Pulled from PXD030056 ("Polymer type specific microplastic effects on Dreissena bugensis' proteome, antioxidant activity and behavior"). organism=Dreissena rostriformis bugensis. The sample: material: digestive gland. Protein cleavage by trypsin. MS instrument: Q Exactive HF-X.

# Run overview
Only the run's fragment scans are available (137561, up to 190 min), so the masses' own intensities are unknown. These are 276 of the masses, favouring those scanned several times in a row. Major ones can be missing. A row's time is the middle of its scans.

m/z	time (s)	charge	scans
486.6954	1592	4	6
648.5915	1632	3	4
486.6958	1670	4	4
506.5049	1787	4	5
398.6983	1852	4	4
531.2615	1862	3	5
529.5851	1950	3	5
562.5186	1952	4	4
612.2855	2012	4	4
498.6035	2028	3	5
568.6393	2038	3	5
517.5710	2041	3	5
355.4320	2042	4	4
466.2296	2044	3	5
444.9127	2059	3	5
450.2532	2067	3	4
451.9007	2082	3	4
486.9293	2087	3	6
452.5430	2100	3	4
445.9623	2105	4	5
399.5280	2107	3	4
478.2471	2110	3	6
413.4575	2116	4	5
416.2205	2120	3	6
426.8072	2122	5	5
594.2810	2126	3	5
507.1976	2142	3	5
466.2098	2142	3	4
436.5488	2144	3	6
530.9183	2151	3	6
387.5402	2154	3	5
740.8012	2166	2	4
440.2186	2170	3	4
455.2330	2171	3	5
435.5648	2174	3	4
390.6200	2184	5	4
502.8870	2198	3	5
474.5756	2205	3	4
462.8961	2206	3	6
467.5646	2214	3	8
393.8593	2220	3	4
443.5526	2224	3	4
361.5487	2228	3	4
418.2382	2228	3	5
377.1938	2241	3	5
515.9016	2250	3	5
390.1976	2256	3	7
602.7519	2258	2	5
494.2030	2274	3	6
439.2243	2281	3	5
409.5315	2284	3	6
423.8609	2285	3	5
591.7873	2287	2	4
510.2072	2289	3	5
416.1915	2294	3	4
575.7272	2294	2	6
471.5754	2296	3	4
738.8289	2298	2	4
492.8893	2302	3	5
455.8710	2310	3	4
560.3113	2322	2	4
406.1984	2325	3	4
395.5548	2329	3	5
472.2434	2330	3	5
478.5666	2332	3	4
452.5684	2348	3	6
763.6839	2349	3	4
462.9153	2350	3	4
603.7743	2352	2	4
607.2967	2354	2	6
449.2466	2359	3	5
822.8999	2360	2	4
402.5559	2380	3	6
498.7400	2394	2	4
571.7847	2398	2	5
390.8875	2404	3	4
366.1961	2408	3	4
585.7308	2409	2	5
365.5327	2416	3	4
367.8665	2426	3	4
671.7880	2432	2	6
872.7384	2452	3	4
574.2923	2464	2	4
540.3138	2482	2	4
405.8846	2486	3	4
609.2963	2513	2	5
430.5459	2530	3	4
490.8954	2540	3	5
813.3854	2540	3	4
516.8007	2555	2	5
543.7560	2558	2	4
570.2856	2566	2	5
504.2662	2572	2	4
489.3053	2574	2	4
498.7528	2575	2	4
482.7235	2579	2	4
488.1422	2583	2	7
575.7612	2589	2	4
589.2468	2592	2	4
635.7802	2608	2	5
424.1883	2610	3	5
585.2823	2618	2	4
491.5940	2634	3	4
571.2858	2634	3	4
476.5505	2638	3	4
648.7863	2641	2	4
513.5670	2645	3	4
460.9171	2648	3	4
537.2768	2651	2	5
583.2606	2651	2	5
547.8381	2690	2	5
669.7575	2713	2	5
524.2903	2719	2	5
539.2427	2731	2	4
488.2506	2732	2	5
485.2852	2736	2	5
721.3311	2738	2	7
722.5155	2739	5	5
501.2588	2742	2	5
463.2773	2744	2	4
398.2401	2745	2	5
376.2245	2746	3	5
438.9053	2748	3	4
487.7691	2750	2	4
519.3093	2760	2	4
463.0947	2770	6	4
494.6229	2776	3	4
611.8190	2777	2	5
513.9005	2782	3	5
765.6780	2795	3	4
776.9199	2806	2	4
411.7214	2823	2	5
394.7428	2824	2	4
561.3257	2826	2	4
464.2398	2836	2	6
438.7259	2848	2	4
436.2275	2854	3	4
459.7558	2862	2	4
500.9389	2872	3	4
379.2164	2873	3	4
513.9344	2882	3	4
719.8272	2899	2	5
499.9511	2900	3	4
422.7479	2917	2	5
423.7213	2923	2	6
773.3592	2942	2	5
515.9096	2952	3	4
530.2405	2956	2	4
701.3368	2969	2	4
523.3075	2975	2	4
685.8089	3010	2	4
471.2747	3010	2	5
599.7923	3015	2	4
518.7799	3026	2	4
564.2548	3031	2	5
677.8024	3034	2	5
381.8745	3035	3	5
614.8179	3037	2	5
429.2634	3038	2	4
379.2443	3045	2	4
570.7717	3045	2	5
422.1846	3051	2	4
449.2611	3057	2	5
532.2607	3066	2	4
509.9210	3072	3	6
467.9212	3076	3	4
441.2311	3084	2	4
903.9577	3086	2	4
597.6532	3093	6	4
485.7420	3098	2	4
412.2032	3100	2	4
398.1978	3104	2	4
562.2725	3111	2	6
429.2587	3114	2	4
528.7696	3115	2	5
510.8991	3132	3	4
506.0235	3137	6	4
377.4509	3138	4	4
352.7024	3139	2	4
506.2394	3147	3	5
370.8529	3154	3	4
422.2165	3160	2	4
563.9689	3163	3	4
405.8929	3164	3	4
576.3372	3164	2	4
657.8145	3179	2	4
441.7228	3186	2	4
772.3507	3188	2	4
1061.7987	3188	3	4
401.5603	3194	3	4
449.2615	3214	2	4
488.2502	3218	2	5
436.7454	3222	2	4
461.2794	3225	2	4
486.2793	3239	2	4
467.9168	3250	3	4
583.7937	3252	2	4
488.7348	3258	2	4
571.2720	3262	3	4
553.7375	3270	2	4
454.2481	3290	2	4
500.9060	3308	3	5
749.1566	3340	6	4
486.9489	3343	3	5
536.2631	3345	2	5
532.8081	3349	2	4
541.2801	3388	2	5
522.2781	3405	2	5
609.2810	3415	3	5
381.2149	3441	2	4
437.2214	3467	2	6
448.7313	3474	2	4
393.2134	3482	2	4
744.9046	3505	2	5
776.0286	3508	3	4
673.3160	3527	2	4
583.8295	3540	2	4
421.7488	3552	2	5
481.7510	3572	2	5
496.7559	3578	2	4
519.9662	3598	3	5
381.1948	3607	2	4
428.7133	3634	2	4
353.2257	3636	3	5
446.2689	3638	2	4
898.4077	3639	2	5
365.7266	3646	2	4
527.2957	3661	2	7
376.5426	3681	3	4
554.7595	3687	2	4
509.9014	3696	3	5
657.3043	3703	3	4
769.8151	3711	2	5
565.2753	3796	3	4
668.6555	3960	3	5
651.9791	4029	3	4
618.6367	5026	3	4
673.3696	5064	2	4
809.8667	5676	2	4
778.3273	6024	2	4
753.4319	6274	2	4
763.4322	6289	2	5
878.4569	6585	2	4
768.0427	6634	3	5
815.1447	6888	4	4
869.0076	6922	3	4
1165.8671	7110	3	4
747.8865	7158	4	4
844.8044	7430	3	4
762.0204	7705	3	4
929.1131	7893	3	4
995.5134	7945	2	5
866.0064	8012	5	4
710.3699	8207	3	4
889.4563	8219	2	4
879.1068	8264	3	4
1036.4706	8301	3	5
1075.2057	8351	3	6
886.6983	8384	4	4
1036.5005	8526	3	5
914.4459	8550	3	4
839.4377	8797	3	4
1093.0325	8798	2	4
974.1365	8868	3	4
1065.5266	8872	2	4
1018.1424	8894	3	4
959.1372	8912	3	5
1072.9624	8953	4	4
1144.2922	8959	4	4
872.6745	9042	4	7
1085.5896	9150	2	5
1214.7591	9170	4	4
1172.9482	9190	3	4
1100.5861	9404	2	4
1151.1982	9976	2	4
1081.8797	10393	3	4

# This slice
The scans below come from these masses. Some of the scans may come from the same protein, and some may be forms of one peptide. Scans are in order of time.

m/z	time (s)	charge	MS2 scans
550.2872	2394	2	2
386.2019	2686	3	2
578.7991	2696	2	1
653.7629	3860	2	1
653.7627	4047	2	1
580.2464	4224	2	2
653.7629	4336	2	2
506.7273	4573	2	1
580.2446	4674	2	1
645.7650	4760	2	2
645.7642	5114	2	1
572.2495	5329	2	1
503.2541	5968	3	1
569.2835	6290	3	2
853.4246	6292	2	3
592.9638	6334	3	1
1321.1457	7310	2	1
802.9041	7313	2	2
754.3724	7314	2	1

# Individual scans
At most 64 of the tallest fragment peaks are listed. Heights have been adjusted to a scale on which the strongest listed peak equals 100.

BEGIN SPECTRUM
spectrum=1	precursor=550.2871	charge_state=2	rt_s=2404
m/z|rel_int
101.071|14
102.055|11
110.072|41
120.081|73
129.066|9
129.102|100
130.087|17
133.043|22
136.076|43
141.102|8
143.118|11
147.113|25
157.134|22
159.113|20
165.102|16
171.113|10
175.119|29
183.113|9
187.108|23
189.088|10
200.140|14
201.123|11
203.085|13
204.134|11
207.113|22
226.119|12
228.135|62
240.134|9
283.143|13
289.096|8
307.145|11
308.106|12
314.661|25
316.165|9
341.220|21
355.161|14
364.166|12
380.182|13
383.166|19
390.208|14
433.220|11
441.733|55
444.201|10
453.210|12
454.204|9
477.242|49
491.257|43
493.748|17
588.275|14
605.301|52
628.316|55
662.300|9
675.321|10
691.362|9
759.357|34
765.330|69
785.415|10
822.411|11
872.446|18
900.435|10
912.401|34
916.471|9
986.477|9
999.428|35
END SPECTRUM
Top candidate: INLMHGSATR, probability 0.99
Peak identities: b2 = 228.135, y6 = 628.316, y5 = 491.257, H immonium = 110.072, y7 = 759.357, y1 = 175.119, y6++ = 314.661, b3 = 341.220, y8 = 872.446, y9++ = 493.748, a2 = 200.140, y7++ = 380.182, y9 = 986.477

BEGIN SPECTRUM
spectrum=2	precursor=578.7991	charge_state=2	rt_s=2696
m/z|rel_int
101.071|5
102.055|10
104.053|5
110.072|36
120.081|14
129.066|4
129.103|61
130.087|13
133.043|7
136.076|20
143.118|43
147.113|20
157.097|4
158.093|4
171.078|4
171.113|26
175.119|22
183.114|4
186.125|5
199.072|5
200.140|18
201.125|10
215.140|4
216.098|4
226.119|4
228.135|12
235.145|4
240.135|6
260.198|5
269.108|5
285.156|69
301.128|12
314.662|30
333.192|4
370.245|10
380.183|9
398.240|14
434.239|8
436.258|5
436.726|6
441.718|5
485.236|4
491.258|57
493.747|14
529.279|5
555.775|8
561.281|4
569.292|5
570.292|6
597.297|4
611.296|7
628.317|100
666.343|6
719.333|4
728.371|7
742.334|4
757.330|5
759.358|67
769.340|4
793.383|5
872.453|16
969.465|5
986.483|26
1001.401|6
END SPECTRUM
Compared with scan 1, this peptide measures about 57.02 Da heavier. Recurring here: scan 1's y1, y5, y6, y6++, y7, y7++, y9 and y9++. Moved by the same mass: scan 1's b2 to 285.156 (b3 here), b3 to 398.240 (b4 here).
Top candidate: GINLMHGSATR, probability 0.99
Peak identities: y6 = 628.317, b3 = 285.156, y7 = 759.358, y5 = 491.258, a2 = 143.118, H immonium = 110.072, y6++ = 314.662, y9 = 986.483, b2 = 171.113, y1 = 175.119, int(IN-CO) = 200.140, b4 = 398.240, y9++ = 493.747, int(IN) = 228.135, a4 = 370.245, y7++ = 380.183, y4 = 434.239, y6-NH3 = 611.296, b6 = 666.343, y8++ = 436.726, b5 = 529.279, int(MH) = 269.108, M immonium = 104.053, y9-NH3 = 969.465, int(GSA) = 216.098, y1-NH3 = 158.093, y9-NH3++ = 485.236, y7-NH3 = 742.334

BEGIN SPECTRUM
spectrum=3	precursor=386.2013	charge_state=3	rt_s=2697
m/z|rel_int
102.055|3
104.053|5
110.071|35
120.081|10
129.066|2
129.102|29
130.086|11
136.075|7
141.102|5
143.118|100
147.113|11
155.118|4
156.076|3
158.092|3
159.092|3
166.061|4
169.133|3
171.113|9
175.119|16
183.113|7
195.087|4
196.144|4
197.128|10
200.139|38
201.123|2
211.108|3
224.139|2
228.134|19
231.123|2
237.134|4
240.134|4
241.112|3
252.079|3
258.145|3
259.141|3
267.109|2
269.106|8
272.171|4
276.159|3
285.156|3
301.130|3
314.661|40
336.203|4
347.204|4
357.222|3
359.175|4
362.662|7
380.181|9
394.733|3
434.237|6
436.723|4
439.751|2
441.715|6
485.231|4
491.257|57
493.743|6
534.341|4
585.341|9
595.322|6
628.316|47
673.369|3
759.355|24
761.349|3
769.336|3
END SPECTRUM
The same neutral mass as scan 2, in a different charge state and at about the same time. The peaks in common include scan 2's y4, y5, y6, y6++, y7, y7++, y8++ and y9++.
Top candidate: GINLMHGSATR, probability 0.99
Peak identities: a2 = 143.118, y5 = 491.257, y6 = 628.316, y6++ = 314.661, int(IN-CO) = 200.139, H immonium = 110.071, y7 = 759.355, int(IN) = 228.134, y1 = 175.119, b2 = 171.113, y7++ = 380.181, int(MH) = 269.106, y4 = 434.237, y9++ = 493.743, M immonium = 104.053, y8++ = 436.723, int(NLM) = 359.175, y9-NH3++ = 485.231, int(HG) = 195.087, y3 = 347.204, int(MH-CO) = 241.112, y1-NH3 = 158.092, y2-NH3 = 259.141, b3 = 285.156

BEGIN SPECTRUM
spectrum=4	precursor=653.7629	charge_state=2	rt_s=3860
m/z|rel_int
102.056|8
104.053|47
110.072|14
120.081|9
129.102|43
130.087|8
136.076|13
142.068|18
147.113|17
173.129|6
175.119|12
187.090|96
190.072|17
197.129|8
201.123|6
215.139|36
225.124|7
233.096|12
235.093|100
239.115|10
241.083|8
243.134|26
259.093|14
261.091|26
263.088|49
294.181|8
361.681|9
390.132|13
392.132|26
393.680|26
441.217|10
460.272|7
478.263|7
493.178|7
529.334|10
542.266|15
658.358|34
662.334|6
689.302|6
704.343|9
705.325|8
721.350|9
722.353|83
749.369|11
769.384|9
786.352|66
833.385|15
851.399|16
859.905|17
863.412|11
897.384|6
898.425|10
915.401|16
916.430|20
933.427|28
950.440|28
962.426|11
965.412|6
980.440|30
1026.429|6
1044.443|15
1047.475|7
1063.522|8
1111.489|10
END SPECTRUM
Top candidate: MMEEPM(+15.99)TM(+15.99)FK, probability 0.99
Peak identities: a2 = 235.093, y6-CH4SO = 722.353, y6 = 786.352, b2 = 263.088, M immonium = 104.053, y1-H2O = 129.102, y8-CH4SO = 980.440, y6++ = 393.680, b3 = 392.132, y1 = 147.113, y7-CH4SO = 851.399, y7 = 915.401, y4 = 542.266, y8 = 1044.443, int(MEE) = 390.132, y3 = 441.217, y9-CH4SO = 1111.489, y6-CH4SO++ = 361.681, F immonium = 120.081, E immonium = 102.056, y1-NH3 = 130.087, y2 = 294.181, y4-CH4SO = 478.263, int(PM(+15.99)TM(+15.99)) = 493.178, y8-H2O = 1026.429, y5 = 689.302, y7-H2O = 897.384

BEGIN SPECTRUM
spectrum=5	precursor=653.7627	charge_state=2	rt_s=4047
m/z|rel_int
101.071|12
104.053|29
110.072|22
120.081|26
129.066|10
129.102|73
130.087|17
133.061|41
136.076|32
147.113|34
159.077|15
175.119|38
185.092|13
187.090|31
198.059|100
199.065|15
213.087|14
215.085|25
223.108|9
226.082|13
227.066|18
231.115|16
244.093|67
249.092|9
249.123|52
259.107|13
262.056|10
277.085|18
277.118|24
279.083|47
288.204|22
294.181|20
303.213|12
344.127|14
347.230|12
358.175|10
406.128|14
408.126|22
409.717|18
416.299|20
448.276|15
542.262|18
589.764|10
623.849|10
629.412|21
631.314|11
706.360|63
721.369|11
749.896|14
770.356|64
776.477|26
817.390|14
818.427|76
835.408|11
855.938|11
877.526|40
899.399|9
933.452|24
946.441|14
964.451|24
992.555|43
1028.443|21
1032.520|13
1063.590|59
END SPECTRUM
The same precursor as scan 4, but 3 min later. A modification may sit on another residue here, which would move the fragments between the two sites. Recurring here: scan 4's y1, y2 and y4.
Top candidate: MM(+15.99)EEPMTM(+15.99)FK, probability 0.65 or M(+15.99)MEEPMTM(+15.99)FK, probability 0.30
These differ only in where the modification sits.
Peak identities under the best match: y1-H2O = 129.102, y6 = 770.356, y6-CH4SO = 706.360, b2 = 279.083, y1 = 147.113, M immonium = 104.053, F immonium = 120.081, b2-CH4SO = 215.085, b3 = 408.126, y8 = 1028.443, y2 = 294.181, y4 = 542.262, y1-NH3 = 130.087, b3-CH4SO = 344.127, y7 = 899.399

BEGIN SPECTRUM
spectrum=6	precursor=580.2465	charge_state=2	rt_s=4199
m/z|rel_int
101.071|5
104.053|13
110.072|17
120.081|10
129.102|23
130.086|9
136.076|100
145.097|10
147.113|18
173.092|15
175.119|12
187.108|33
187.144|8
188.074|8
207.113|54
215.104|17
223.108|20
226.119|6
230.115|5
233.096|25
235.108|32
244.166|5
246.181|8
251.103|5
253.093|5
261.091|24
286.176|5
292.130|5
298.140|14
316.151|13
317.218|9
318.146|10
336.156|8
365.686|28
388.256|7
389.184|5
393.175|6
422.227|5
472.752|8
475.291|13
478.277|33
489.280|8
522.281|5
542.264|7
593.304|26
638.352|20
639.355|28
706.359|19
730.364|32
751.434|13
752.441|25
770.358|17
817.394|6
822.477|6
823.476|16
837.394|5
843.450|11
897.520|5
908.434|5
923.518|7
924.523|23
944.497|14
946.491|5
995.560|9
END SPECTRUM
Top candidate: MEEPMTM(+15.99)FK, probability 0.70
Peak identities: a2 = 233.096, b2 = 261.091, y1-H2O = 129.102, y6-CH4SO = 706.359, y1 = 147.113, y6 = 770.358, M immonium = 104.053, F immonium = 120.081, y1-NH3 = 130.086, y4 = 542.264

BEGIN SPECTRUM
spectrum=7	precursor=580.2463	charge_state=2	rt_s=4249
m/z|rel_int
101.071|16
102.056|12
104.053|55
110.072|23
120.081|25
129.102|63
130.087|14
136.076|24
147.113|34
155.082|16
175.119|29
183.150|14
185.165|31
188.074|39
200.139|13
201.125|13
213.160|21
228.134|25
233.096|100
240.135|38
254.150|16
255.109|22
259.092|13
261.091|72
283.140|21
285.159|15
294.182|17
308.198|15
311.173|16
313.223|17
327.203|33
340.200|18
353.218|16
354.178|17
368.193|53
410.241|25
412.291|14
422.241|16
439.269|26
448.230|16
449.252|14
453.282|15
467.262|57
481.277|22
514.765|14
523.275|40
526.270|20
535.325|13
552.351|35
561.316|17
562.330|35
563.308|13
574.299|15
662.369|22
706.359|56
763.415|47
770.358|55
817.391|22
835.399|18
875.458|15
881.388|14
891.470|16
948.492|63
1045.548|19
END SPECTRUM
Top candidate: MEEPM(+15.99)TMFK, probability 0.85 or MEEP(+15.99)MTMFK, probability 0.10
These differ only in where the modification sits.
Peak identities under the best match: a2 = 233.096, b2 = 261.091, y1-H2O = 129.102, y6-CH4SO = 706.359, y6 = 770.358, M immonium = 104.053, y1 = 147.113, F immonium = 120.081, y4 = 526.270, y7-CH4SO = 835.399, y2 = 294.182, y7-H2O = 881.388, y1-NH3 = 130.087, E immonium = 102.056

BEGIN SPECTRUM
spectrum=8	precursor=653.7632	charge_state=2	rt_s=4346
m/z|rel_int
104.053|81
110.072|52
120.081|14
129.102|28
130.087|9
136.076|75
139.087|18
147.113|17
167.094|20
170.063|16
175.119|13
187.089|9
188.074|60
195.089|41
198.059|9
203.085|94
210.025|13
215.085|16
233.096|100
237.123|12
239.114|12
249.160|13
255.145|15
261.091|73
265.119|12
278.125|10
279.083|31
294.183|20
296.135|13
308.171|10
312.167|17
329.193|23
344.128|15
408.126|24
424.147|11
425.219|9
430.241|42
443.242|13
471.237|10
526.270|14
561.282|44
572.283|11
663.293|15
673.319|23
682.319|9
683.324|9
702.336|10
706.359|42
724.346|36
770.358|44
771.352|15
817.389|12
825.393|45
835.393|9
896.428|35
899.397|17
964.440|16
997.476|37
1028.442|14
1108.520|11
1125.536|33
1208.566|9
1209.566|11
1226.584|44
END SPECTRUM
Compared with scan 7, this peptide measures about 147.03 Da heavier. Shared peaks include that scan's y1, y2, y4 and y6. Moved by the same mass: that scan's b2 to 408.126 (b3 here).
Top candidate: M(+15.99)MEEPM(+15.99)TMFK, probability 0.60 or MM(+15.99)EEPM(+15.99)TMFK, probability 0.40
These differ only in where the modification sits.
Peak identities under the best match: M immonium = 104.053, y6 = 770.358, y6-CH4SO = 706.359, b2 = 279.083, y1-H2O = 129.102, b3 = 408.126, y2 = 294.183, y7 = 899.397, y1 = 147.113, b2-CH4SO = 215.085, y8-CH4SO = 964.440, b3-CH4SO = 344.128, y4 = 526.270, F immonium = 120.081, y8 = 1028.442, y1-NH3 = 130.087, y3 = 425.219

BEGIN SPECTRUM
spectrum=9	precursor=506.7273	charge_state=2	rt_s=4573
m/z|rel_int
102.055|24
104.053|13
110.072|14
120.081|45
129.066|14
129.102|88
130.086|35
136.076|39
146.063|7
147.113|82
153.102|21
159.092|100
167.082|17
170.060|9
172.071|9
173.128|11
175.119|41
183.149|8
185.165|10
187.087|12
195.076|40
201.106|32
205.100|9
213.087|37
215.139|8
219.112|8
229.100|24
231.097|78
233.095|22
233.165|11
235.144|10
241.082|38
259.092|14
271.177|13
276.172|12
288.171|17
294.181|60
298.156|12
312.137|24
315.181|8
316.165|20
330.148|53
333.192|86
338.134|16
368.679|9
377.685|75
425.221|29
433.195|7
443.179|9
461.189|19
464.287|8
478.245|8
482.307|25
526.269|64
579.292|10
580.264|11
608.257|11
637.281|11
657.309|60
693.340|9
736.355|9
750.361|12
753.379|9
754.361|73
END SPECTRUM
Compared with scan 7, this peptide measures about 147.04 Da lighter. Recurring here: scan 7's y1, y2 and y4.
Top candidate: EEPMTMFK, probability 0.99
Peak identities: y1-H2O = 129.102, y1 = 147.113, a2 = 231.097, y6++ = 377.685, y6 = 754.361, y4 = 526.269, y5 = 657.309, y2 = 294.181, int(PMT) = 330.148, F immonium = 120.081, b2-H2O = 241.082, y1-NH3 = 130.086, int(PM-CO) = 201.106, y3 = 425.221, a1 = 102.055, int(PM) = 229.100, int(PMT-H2O) = 312.137, int(MT) = 233.095, int(PMTM) = 461.189, b3-H2O = 338.134, b2 = 259.092, M immonium = 104.053, y2-H2O = 276.172, int(PMTMF) = 608.257, y6-H2O++ = 368.679, y6-H2O = 736.355, int(MT-CO) = 205.100

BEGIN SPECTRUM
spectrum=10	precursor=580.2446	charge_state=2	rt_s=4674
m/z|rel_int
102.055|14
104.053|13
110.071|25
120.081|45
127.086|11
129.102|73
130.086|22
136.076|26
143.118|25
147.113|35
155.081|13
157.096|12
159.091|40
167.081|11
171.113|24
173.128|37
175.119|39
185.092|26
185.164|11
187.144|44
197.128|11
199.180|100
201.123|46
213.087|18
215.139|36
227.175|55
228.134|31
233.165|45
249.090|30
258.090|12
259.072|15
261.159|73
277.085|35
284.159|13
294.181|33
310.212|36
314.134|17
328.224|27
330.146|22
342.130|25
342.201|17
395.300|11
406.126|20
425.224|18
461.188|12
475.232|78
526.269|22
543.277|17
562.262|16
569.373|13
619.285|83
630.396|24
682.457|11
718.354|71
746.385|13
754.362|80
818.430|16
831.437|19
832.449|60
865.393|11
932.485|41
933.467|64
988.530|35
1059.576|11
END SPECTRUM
The same precursor as scan 7, but 7 min later. A modification may sit on another residue here, which would move the fragments between the two sites. The peaks in common include that scan's y1, y2 and y4.
Top candidate: M(+15.99)EEPMTMFK, probability 0.99
Peak identities: y6 = 754.362, y1-H2O = 129.102, F immonium = 120.081, y1 = 147.113, b2 = 277.085, y2 = 294.181, a2 = 249.090, b3-CH4SO = 342.130, y4 = 526.269, y1-NH3 = 130.086, b3 = 406.126, b2-CH4SO = 213.087, y3 = 425.224, b2-H2O = 259.072, E immonium = 102.055, M immonium = 104.053, y7-H2O = 865.393

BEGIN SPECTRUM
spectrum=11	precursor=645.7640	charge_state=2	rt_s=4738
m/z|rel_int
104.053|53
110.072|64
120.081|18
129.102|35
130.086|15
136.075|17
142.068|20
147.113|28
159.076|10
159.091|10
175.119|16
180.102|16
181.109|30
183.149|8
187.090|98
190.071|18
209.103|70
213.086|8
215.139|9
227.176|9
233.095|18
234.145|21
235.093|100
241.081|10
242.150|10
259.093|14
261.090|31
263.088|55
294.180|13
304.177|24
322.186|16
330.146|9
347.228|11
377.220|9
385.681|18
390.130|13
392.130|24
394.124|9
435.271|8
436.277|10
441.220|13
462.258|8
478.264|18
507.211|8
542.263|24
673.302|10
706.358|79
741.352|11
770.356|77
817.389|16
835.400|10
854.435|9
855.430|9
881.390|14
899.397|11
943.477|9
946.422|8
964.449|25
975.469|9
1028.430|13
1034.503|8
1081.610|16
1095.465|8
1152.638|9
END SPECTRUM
Compared with scan 4, the neutral mass is about 16.00 Da lighter. The peaks in common include that scan's b2, b3, y1, y2, y3 and y4. Moved by the same mass, divided by the ion's charge: scan 4's y5 to 673.302, y6 to 770.356, y6++ to 385.681, y7 to 899.397, y8 to 1028.430.
Top candidate: MMEEPMTM(+15.99)FK, probability 0.99
Peak identities: a2 = 235.093, y6-CH4SO = 706.358, y6 = 770.356, b2 = 263.088, M immonium = 104.053, y1-H2O = 129.102, y1 = 147.113, y8-CH4SO = 964.449, b3 = 392.130, y4 = 542.263, F immonium = 120.081, y6++ = 385.681, y4-CH4SO = 478.264, y1-NH3 = 130.086, y7-H2O = 881.390, y2 = 294.180, y3 = 441.220, int(MEE) = 390.130, y8 = 1028.430, y7 = 899.397, y7-CH4SO = 835.400, y5 = 673.302, y3-CH4SO = 377.220, int(PMT) = 330.146
Probably mixed in: HALIIYDDLSK (2+), giving b2 = 209.103, y2 = 234.145, b3 = 322.186, y3 = 347.228, b4 = 435.271, y4 = 462.258

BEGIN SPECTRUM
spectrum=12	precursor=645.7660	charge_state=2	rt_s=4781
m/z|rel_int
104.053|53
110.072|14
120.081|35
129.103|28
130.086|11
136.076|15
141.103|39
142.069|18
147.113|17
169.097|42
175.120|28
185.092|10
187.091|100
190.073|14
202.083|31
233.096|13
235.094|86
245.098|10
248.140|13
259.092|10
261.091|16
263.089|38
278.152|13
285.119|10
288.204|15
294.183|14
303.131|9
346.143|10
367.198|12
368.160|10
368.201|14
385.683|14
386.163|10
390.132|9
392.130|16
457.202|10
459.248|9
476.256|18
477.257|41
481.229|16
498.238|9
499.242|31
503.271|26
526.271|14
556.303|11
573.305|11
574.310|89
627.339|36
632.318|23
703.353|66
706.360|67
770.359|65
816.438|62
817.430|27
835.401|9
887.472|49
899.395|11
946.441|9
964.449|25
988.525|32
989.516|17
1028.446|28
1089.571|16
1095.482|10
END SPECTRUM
Same precursor as scan 11. A modification may sit on another residue here, which would move the fragments between the two sites. Recurring here: that scan's b2, b3, y1, y2, y6, y6++, y7 and y8.
Top candidate: MMEEPM(+15.99)TMFK, probability 0.95 or MMEEPMTM(+15.99)FK, probability 0.05
These differ only in where the modification sits.
Peak identities under the best match: a2 = 235.094, y6-CH4SO = 706.360, y6 = 770.359, M immonium = 104.053, b2 = 263.089, F immonium = 120.081, y8 = 1028.446, y1-H2O = 129.103, y8-CH4SO = 964.449, y1 = 147.113, b3 = 392.130, y2 = 294.183, y4 = 526.271, y6++ = 385.683, y7 = 899.395, y1-NH3 = 130.086, int(PM(+15.99)T) = 346.143, y9-CH4SO = 1095.482, int(MEE) = 390.132, y7-CH4SO = 835.401

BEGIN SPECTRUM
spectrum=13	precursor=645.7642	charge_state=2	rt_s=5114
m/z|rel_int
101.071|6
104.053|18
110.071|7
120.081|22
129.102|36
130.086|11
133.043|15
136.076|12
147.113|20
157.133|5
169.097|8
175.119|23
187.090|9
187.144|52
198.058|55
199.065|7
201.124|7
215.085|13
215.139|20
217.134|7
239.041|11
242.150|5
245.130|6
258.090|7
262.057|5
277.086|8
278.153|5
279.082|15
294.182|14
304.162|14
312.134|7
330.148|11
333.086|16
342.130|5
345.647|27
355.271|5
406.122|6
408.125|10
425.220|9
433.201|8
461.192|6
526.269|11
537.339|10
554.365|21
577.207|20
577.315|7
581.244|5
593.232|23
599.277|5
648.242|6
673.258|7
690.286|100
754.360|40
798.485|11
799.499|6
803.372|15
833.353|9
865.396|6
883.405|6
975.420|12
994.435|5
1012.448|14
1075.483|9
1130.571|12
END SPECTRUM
The same precursor as scan 12, but 6 min later. A modification may sit on another residue here, which would move the fragments between the two sites. Recurring here: scan 12's y1, y2 and y4.
Top candidate: MM(+15.99)EEPMTMFK, probability 0.65 or M(+15.99)MEEPMTMFK, probability 0.30
These differ only in where the modification sits.
Peak identities under the best match: y6 = 754.360, y1-H2O = 129.102, F immonium = 120.081, y1 = 147.113, M immonium = 104.053, b2 = 279.082, y2 = 294.182, y8 = 1012.448, b2-CH4SO = 215.085, y1-NH3 = 130.086, y4 = 526.269, int(PMT) = 330.148, b3 = 408.125, y3 = 425.220, y7-H2O++ = 433.201, y7 = 883.405, int(PMTM) = 461.192, y7-H2O = 865.396, y8-H2O = 994.435
Probably mixed in: KLIQAPFC(+57.02)GDIPC(+57.02)EER (3+), giving y1 = 175.119, y2 = 304.162, b3 = 355.271, b5 = 554.365, y4 = 593.232, y5 = 690.286, b7 = 798.485, y6 = 803.372, y8 = 975.420, b10 = 1130.571

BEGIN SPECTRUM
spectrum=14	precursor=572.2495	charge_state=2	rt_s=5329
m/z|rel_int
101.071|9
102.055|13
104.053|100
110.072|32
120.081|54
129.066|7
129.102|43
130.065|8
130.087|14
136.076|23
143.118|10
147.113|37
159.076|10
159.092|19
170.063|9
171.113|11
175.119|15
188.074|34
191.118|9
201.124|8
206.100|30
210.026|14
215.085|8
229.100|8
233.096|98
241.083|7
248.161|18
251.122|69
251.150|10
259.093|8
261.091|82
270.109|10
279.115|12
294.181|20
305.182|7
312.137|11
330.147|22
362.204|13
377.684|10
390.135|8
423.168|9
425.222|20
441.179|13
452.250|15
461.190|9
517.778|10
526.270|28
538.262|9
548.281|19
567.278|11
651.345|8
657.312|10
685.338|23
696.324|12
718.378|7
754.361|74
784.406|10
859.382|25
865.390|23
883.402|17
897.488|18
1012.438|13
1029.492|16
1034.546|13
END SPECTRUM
Relative to scan 10, the neutral mass is about 15.99 Da lighter. Shared peaks include that scan's y1, y2, y3, y4 and y6. Shifted by that mass: that scan's b2 to 261.091, b3 to 390.135.
Top candidate: MEEPMTMFK, probability 0.99
Peak identities: M immonium = 104.053, a2 = 233.096, b2 = 261.091, y6 = 754.361, int(MF-CO) = 251.122, F immonium = 120.081, y1-H2O = 129.102, y1 = 147.113, y4 = 526.270, y7-H2O = 865.390, int(PMT) = 330.147, y2 = 294.181, y3 = 425.222, y7 = 883.402, y1-NH3 = 130.087, E immonium = 102.055, y8 = 1012.438, int(MF) = 279.115, int(PMT-H2O) = 312.137, y5 = 657.312, y6++ = 377.684, int(PMTM) = 461.190, int(EE) = 259.093, b3 = 390.135, int(PM) = 229.100, int(EE-H2O) = 241.083

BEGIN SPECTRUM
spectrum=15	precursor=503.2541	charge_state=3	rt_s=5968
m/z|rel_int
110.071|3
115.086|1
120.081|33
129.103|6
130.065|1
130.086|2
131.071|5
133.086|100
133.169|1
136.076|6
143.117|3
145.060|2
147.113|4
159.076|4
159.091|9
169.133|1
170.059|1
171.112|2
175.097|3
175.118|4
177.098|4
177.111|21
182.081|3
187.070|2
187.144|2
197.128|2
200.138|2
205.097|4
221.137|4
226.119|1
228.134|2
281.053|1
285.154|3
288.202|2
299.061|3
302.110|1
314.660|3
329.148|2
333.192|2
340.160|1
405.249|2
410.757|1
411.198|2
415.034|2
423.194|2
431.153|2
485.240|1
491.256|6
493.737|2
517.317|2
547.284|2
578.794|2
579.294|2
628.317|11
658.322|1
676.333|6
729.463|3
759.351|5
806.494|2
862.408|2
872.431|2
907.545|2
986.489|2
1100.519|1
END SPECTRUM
Relative to scan 2, this peptide measures about 351.16 Da heavier. The peaks in common include that scan's y1, y5, y6, y6++, y7, y9 and y9++.
Top candidate: GFFGINLMHGSATR, probability 0.99
Peak identities: F immonium = 120.081, y6 = 628.317, y5 = 491.256, y7 = 759.351, y1 = 175.118, b2 = 205.097, int(GIN) = 285.154, H immonium = 110.071, y6++ = 314.660, y8 = 872.431, y9 = 986.489, y9++ = 493.737, y11++ isotope = 579.294, y11++ = 578.794, b13-H2O++ = 658.322, y9-NH3++ = 485.240

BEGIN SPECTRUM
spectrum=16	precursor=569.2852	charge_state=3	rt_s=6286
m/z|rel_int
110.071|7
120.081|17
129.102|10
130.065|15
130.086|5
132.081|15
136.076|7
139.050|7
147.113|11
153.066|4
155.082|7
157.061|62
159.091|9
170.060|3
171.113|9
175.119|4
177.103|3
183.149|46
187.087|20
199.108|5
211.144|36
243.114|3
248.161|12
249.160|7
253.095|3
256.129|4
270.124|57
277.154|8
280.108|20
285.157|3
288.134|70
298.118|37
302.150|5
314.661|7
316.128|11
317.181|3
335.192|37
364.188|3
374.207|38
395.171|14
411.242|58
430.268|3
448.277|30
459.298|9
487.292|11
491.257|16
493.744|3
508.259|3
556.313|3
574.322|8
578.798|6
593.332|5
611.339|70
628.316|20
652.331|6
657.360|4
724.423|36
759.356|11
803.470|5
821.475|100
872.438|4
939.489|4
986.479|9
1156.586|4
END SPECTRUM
Compared with scan 15, this peptide measures about 198.09 Da heavier. Shared peaks include that scan's y5, y6, y6++, y7, y8, y9, y9++ and y11++.
Top candidate: TPGFFGINLMHGSATR, probability 0.90
Peak identities: y6 = 628.316, F immonium = 120.081, y5 = 491.257, y7 = 759.356, y9 = 986.479, a2 = 171.113, y6++ = 314.661, H immonium = 110.071, y11++ = 578.798, y12++ = 652.331, b2 = 199.108, y1 = 175.119, y8 = 872.438, y11 = 1156.586, b3 = 256.129, y9++ = 493.744

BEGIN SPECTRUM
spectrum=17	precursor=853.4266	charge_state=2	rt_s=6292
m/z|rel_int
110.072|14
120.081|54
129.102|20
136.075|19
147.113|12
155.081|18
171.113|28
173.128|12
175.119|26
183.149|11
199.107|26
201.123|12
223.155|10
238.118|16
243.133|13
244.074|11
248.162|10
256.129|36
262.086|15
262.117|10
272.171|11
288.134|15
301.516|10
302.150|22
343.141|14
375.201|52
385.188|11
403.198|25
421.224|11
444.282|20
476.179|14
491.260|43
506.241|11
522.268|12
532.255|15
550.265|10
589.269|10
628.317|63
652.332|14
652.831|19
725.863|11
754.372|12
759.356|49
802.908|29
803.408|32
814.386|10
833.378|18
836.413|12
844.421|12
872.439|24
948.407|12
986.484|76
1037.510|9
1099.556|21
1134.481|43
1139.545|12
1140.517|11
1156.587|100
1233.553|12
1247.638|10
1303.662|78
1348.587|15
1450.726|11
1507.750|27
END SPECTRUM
Same neutral mass as scan 16, in a different charge state and at about the same time. Shared peaks include scan 16's y1, y5, y6, y7, y8, y9, y11 and y12++.
Top candidate: TPGFFGINLMHGSATR, probability 0.99
Peak identities: y11 = 1156.587, y12 = 1303.662, y9 = 986.484, y6 = 628.317, F immonium = 120.081, a4 = 375.201, y7 = 759.356, y5 = 491.260, b3 = 256.129, y15++ isotope = 803.408, y15++ = 802.908, a2 = 171.113, y14 = 1507.750, b2 = 199.107, y1 = 175.119, b4 = 403.198, y8 = 872.439, int(PGF) = 302.150, y10 = 1099.556, y12++ isotope = 652.831, int(PG) = 155.081, b3-H2O = 238.118, b5-H2O = 532.255, y12++ = 652.332, H immonium = 110.072, prec-H2O++ = 844.421, a5 = 522.268, y14++ = 754.372, b4-H2O = 385.188, y13 = 1450.726, y13++ = 725.863, int(PGFFG) = 506.241, b5 = 550.265, b6-H2O = 589.269

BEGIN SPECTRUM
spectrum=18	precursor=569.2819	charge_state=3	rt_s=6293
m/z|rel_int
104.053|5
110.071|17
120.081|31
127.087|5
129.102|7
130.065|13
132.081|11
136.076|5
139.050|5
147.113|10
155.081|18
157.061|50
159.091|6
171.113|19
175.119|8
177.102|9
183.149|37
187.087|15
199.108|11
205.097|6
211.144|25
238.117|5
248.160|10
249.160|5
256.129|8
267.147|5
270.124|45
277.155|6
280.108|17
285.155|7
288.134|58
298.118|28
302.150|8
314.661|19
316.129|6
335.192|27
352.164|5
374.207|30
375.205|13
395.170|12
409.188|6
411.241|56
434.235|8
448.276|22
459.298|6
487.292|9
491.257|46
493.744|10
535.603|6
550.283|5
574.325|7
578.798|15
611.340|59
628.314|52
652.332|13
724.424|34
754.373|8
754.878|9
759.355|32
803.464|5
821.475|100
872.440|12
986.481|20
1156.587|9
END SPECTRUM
Same precursor as scan 16 and at about the same time. Recurring here: that scan's y6++, y7, y8, y9, y9++, y11, y11++ and y12++.
Top candidate: TPGFFGINLMHGSATR, probability 0.90
Peak identities: y6 = 628.314, y5 = 491.257, y7 = 759.355, F immonium = 120.081, y9 = 986.481, a2 = 171.113, y6++ = 314.661, H immonium = 110.071, y11++ = 578.798, y12++ = 652.332, y8 = 872.440, b2 = 199.108, y9++ = 493.744, y14++ isotope = 754.878, y11 = 1156.587, y14++ = 754.373, y4 = 434.235, int(PGF) = 302.150, b3 = 256.129, y1 = 175.119, int(GIN) = 285.155, y15+++ = 535.603, int(GFFG) = 409.188, b3-H2O = 238.117, M immonium = 104.053, int(GFF) = 352.164, y10++ = 550.283

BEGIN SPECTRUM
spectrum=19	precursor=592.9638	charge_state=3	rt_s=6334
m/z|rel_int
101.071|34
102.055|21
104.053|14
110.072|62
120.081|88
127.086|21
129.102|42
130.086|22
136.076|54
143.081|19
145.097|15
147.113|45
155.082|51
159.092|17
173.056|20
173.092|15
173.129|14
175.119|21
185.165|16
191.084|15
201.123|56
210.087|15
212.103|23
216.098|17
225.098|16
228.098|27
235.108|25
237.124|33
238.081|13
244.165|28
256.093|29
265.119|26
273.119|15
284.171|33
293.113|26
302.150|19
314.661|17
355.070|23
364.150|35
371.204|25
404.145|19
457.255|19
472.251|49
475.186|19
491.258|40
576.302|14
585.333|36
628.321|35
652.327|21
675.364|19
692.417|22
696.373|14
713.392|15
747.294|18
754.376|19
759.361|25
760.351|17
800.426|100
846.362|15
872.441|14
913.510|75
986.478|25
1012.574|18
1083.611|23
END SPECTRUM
Against scan 17, the neutral mass is about 71.03 Da heavier. The peaks in common include scan 17's y1, y5, y6, y7, y8, y9, y12++ and y14++.
Top candidate: ATPGFFGINLMHGSATR, probability 0.99
Peak identities: F immonium = 120.081, H immonium = 110.072, b2-H2O = 155.082, y5 = 491.258, y6 = 628.321, y5-H2O++ = 237.124, y9 = 986.478, y7 = 759.361, y12++ = 652.327, y1 = 175.119, y14++ = 754.376, int(PGF) = 302.150, int(GSA) = 216.098, y6++ = 314.661, b2 = 173.092, a2 = 145.097, M immonium = 104.053, y8 = 872.441

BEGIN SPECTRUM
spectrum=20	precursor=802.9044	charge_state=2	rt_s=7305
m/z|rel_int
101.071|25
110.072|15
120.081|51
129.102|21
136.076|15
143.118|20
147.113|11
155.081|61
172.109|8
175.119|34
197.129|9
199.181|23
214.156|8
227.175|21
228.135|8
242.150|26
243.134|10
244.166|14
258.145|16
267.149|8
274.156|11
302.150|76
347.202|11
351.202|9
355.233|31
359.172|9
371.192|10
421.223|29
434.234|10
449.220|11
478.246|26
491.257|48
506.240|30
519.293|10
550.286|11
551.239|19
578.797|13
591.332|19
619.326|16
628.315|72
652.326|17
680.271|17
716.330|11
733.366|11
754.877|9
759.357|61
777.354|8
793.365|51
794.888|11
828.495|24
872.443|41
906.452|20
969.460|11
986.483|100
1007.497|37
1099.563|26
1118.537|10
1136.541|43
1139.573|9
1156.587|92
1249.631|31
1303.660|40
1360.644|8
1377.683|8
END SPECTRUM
Relative to scan 15, the neutral mass is about 97.05 Da heavier. The peaks in common include scan 15's y1, y5, y6, y7, y8, y9 and y11++. Moved by the same mass: scan 15's b2 to 302.150 (b3 here).
Top candidate: PGFFGINLMHGSATR, probability 0.99
Peak identities: y9 = 986.483, y11 = 1156.587, b3 = 302.150, y6 = 628.315, b2 = 155.081, y7 = 759.357, F immonium = 120.081, y5 = 491.257, y8 = 872.443, y12 = 1303.660, y1 = 175.119, b5 = 506.240, a4 = 421.223, y10 = 1099.563, a5 = 478.246, a6 = 591.332, y12++ = 652.326, b6 = 619.326, H immonium = 110.072, y11++ = 578.797, a3 = 274.156, y10++ = 550.286, b4 = 449.220, y3 = 347.202, b7 = 733.366, y9-NH3 = 969.460, y4 = 434.234, int(NLM) = 359.172, int(IN) = 228.135

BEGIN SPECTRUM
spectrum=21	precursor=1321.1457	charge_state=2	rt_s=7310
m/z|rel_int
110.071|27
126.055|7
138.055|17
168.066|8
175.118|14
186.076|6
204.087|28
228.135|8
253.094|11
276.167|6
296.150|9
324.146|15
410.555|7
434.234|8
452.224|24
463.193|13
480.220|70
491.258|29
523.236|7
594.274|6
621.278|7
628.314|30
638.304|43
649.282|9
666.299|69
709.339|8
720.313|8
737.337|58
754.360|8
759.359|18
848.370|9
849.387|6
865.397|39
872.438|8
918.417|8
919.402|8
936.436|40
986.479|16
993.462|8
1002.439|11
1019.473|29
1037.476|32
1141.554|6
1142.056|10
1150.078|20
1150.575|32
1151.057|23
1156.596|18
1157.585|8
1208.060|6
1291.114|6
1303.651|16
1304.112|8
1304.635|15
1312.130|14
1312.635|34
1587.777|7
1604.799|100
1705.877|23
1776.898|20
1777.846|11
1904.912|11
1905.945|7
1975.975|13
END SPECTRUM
Against scan 19, this peptide measures about 864.41 Da heavier. The peaks in common include scan 19's y1, y5, y6, y7, y8 and y9.
Top candidate: NLDHWAKATPGFFGINLMHGSATR, probability 0.90
Peak identities: y15 = 1604.799, b4 = 480.220, b5 = 666.299, b6 = 737.337, a5 = 638.304, prec-NH3++ = 1312.635, y21++ isotope = 1150.575, y6 = 628.314, y5 = 491.258, H immonium = 110.071, a4 = 452.224, y16 = 1705.877, y17 = 1776.898, y21++ = 1150.078, y7 = 759.359, y11 = 1156.596, y9 = 986.479, y12 = 1303.651, int(HW) = 324.146, y1 = 175.118, prec-H2O++ = 1312.130, b4-NH3 = 463.193, int(DH) = 253.094, y21-NH3++ isotope = 1142.056, b5-NH3 = 649.282, int(HW-CO) = 296.150, b2 = 228.135, y4 = 434.234, y8 = 872.438, a6 = 709.339, b6-NH3 = 720.313, y15-NH3 = 1587.777, y21-NH3++ = 1141.554, y2 = 276.167

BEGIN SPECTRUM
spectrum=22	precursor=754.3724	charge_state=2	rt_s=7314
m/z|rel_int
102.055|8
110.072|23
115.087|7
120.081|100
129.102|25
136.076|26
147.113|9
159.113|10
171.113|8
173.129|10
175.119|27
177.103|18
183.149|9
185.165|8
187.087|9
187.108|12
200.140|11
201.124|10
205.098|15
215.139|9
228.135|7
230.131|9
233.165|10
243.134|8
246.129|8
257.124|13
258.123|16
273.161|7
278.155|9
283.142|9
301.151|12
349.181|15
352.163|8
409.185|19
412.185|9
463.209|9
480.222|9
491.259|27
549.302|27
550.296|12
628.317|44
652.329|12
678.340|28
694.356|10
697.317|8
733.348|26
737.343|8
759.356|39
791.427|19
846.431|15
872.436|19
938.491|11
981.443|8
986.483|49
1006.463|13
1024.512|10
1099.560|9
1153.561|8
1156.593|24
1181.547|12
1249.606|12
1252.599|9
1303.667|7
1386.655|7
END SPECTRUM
Same neutral mass as scan 15, in a different charge state, but 22 min later. Shared peaks include scan 15's b2, y1, y5, y6, y7, y8 and y9.
Top candidate: GFFGINLMHGSATR, probability 0.99
Peak identities: F immonium = 120.081, y9 = 986.483, y6 = 628.317, y7 = 759.356, y5 = 491.259, y1 = 175.119, y11 = 1156.593, H immonium = 110.072, y8 = 872.436, b4 = 409.185, a2 = 177.103, b2 = 205.098, y12++ = 652.329, y10++ = 550.296, int(IN-CO) = 200.140, y10 = 1099.560, b2-H2O = 187.087, int(GI) = 171.113, b3 = 352.163, y12 = 1303.667, int(IN) = 228.135

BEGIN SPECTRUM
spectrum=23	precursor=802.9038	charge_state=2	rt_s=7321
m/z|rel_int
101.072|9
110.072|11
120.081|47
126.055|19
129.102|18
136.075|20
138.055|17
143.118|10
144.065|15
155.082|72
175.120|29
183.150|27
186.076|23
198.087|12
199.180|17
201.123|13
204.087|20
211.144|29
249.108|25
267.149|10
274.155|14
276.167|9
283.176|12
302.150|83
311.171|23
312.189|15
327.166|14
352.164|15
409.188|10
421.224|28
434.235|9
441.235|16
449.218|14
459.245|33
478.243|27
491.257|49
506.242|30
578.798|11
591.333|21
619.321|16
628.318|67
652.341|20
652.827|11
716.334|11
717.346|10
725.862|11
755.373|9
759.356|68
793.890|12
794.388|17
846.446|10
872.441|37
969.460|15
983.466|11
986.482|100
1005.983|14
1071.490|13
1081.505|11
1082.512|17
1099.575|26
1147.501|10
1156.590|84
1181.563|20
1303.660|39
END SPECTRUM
The same precursor as scan 20 and at about the same time. The peaks in common include scan 20's y7, y8, y9, y10, y11, y11++, y12 and y12++.
Top candidate: PGFFGINLMHGSATR, probability 0.99
Peak identities: y9 = 986.482, y11 = 1156.590, b3 = 302.150, b2 = 155.082, y7 = 759.356, y6 = 628.318, y5 = 491.257, F immonium = 120.081, y12 = 1303.660, y8 = 872.441, b5 = 506.242, y1 = 175.120, a4 = 421.224, a5 = 478.243, y10 = 1099.575, a6 = 591.333, y12++ = 652.341, prec-NH3++ = 794.388, b6 = 619.321, int(GFF) = 352.164, y9-NH3 = 969.460, a3 = 274.155, b4 = 449.218, prec-H2O++ = 793.890, H immonium = 110.072, y13++ = 725.862, y11++ = 578.798, b7-NH3 = 716.334, int(GFFG) = 409.188, b8 = 846.446, y13-NH3++ = 717.346, y2 = 276.167, y4 = 434.235

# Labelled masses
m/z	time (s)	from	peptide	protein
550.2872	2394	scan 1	INLMHGSATR	Uncharacterized protein (A0A9D4LBC7)
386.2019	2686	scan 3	GINLMHGSATR	Uncharacterized protein (A0A9D4LBC7)
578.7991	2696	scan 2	GINLMHGSATR	Uncharacterized protein (A0A9D4LBC7)
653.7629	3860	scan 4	MMEEPM(+15.99)TM(+15.99)FK	Uncharacterized protein (A0A9D4LBC7)
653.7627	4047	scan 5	MM(+15.99)EEPMTM(+15.99)FK (site uncertain)	Uncharacterized protein (A0A9D4LBC7)
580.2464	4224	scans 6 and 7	MEEPM(+15.99)TMFK (site uncertain)	Uncharacterized protein (A0A9D4LBC7)
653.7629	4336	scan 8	M(+15.99)MEEPM(+15.99)TMFK (site uncertain)	Uncharacterized protein (A0A9D4LBC7)
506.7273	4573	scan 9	EEPMTMFK	Uncharacterized protein (A0A9D4LBC7)
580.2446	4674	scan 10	M(+15.99)EEPMTMFK	Uncharacterized protein (A0A9D4LBC7)
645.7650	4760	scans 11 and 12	MMEEPMTM(+15.99)FK	Uncharacterized protein (A0A9D4LBC7)
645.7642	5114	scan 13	MM(+15.99)EEPMTMFK (site uncertain)	Uncharacterized protein (A0A9D4LBC7)
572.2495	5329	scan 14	MEEPMTMFK	Uncharacterized protein (A0A9D4LBC7)
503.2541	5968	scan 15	GFFGINLMHGSATR	Uncharacterized protein (A0A9D4LBC7)
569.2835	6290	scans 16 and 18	TPGFFGINLMHGSATR	Uncharacterized protein (A0A9D4LBC7)
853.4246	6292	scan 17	TPGFFGINLMHGSATR	Uncharacterized protein (A0A9D4LBC7)
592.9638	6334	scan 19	ATPGFFGINLMHGSATR	Uncharacterized protein (A0A9D4LBC7)
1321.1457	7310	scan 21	NLDHWAKATPGFFGINLMHGSATR	Uncharacterized protein (A0A9D4LBC7)
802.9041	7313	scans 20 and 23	PGFFGINLMHGSATR	Uncharacterized protein (A0A9D4LBC7)
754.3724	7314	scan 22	GFFGINLMHGSATR	Uncharacterized protein (A0A9D4LBC7)

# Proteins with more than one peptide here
- Scans 1, 2, 3, 4, 5, 7, 8, 9, 10, 11, 12, 13, 14, 15, 16, 17, 18, 19, 20, 21, 22 and 23: 10 peptides of Uncharacterized protein (DPMN_097920, A0A9D4LBC7, Dreissena polymorpha). These scans cover residues 54-63 and 75-98 of its 154 residues. Scan 6 may belong here too.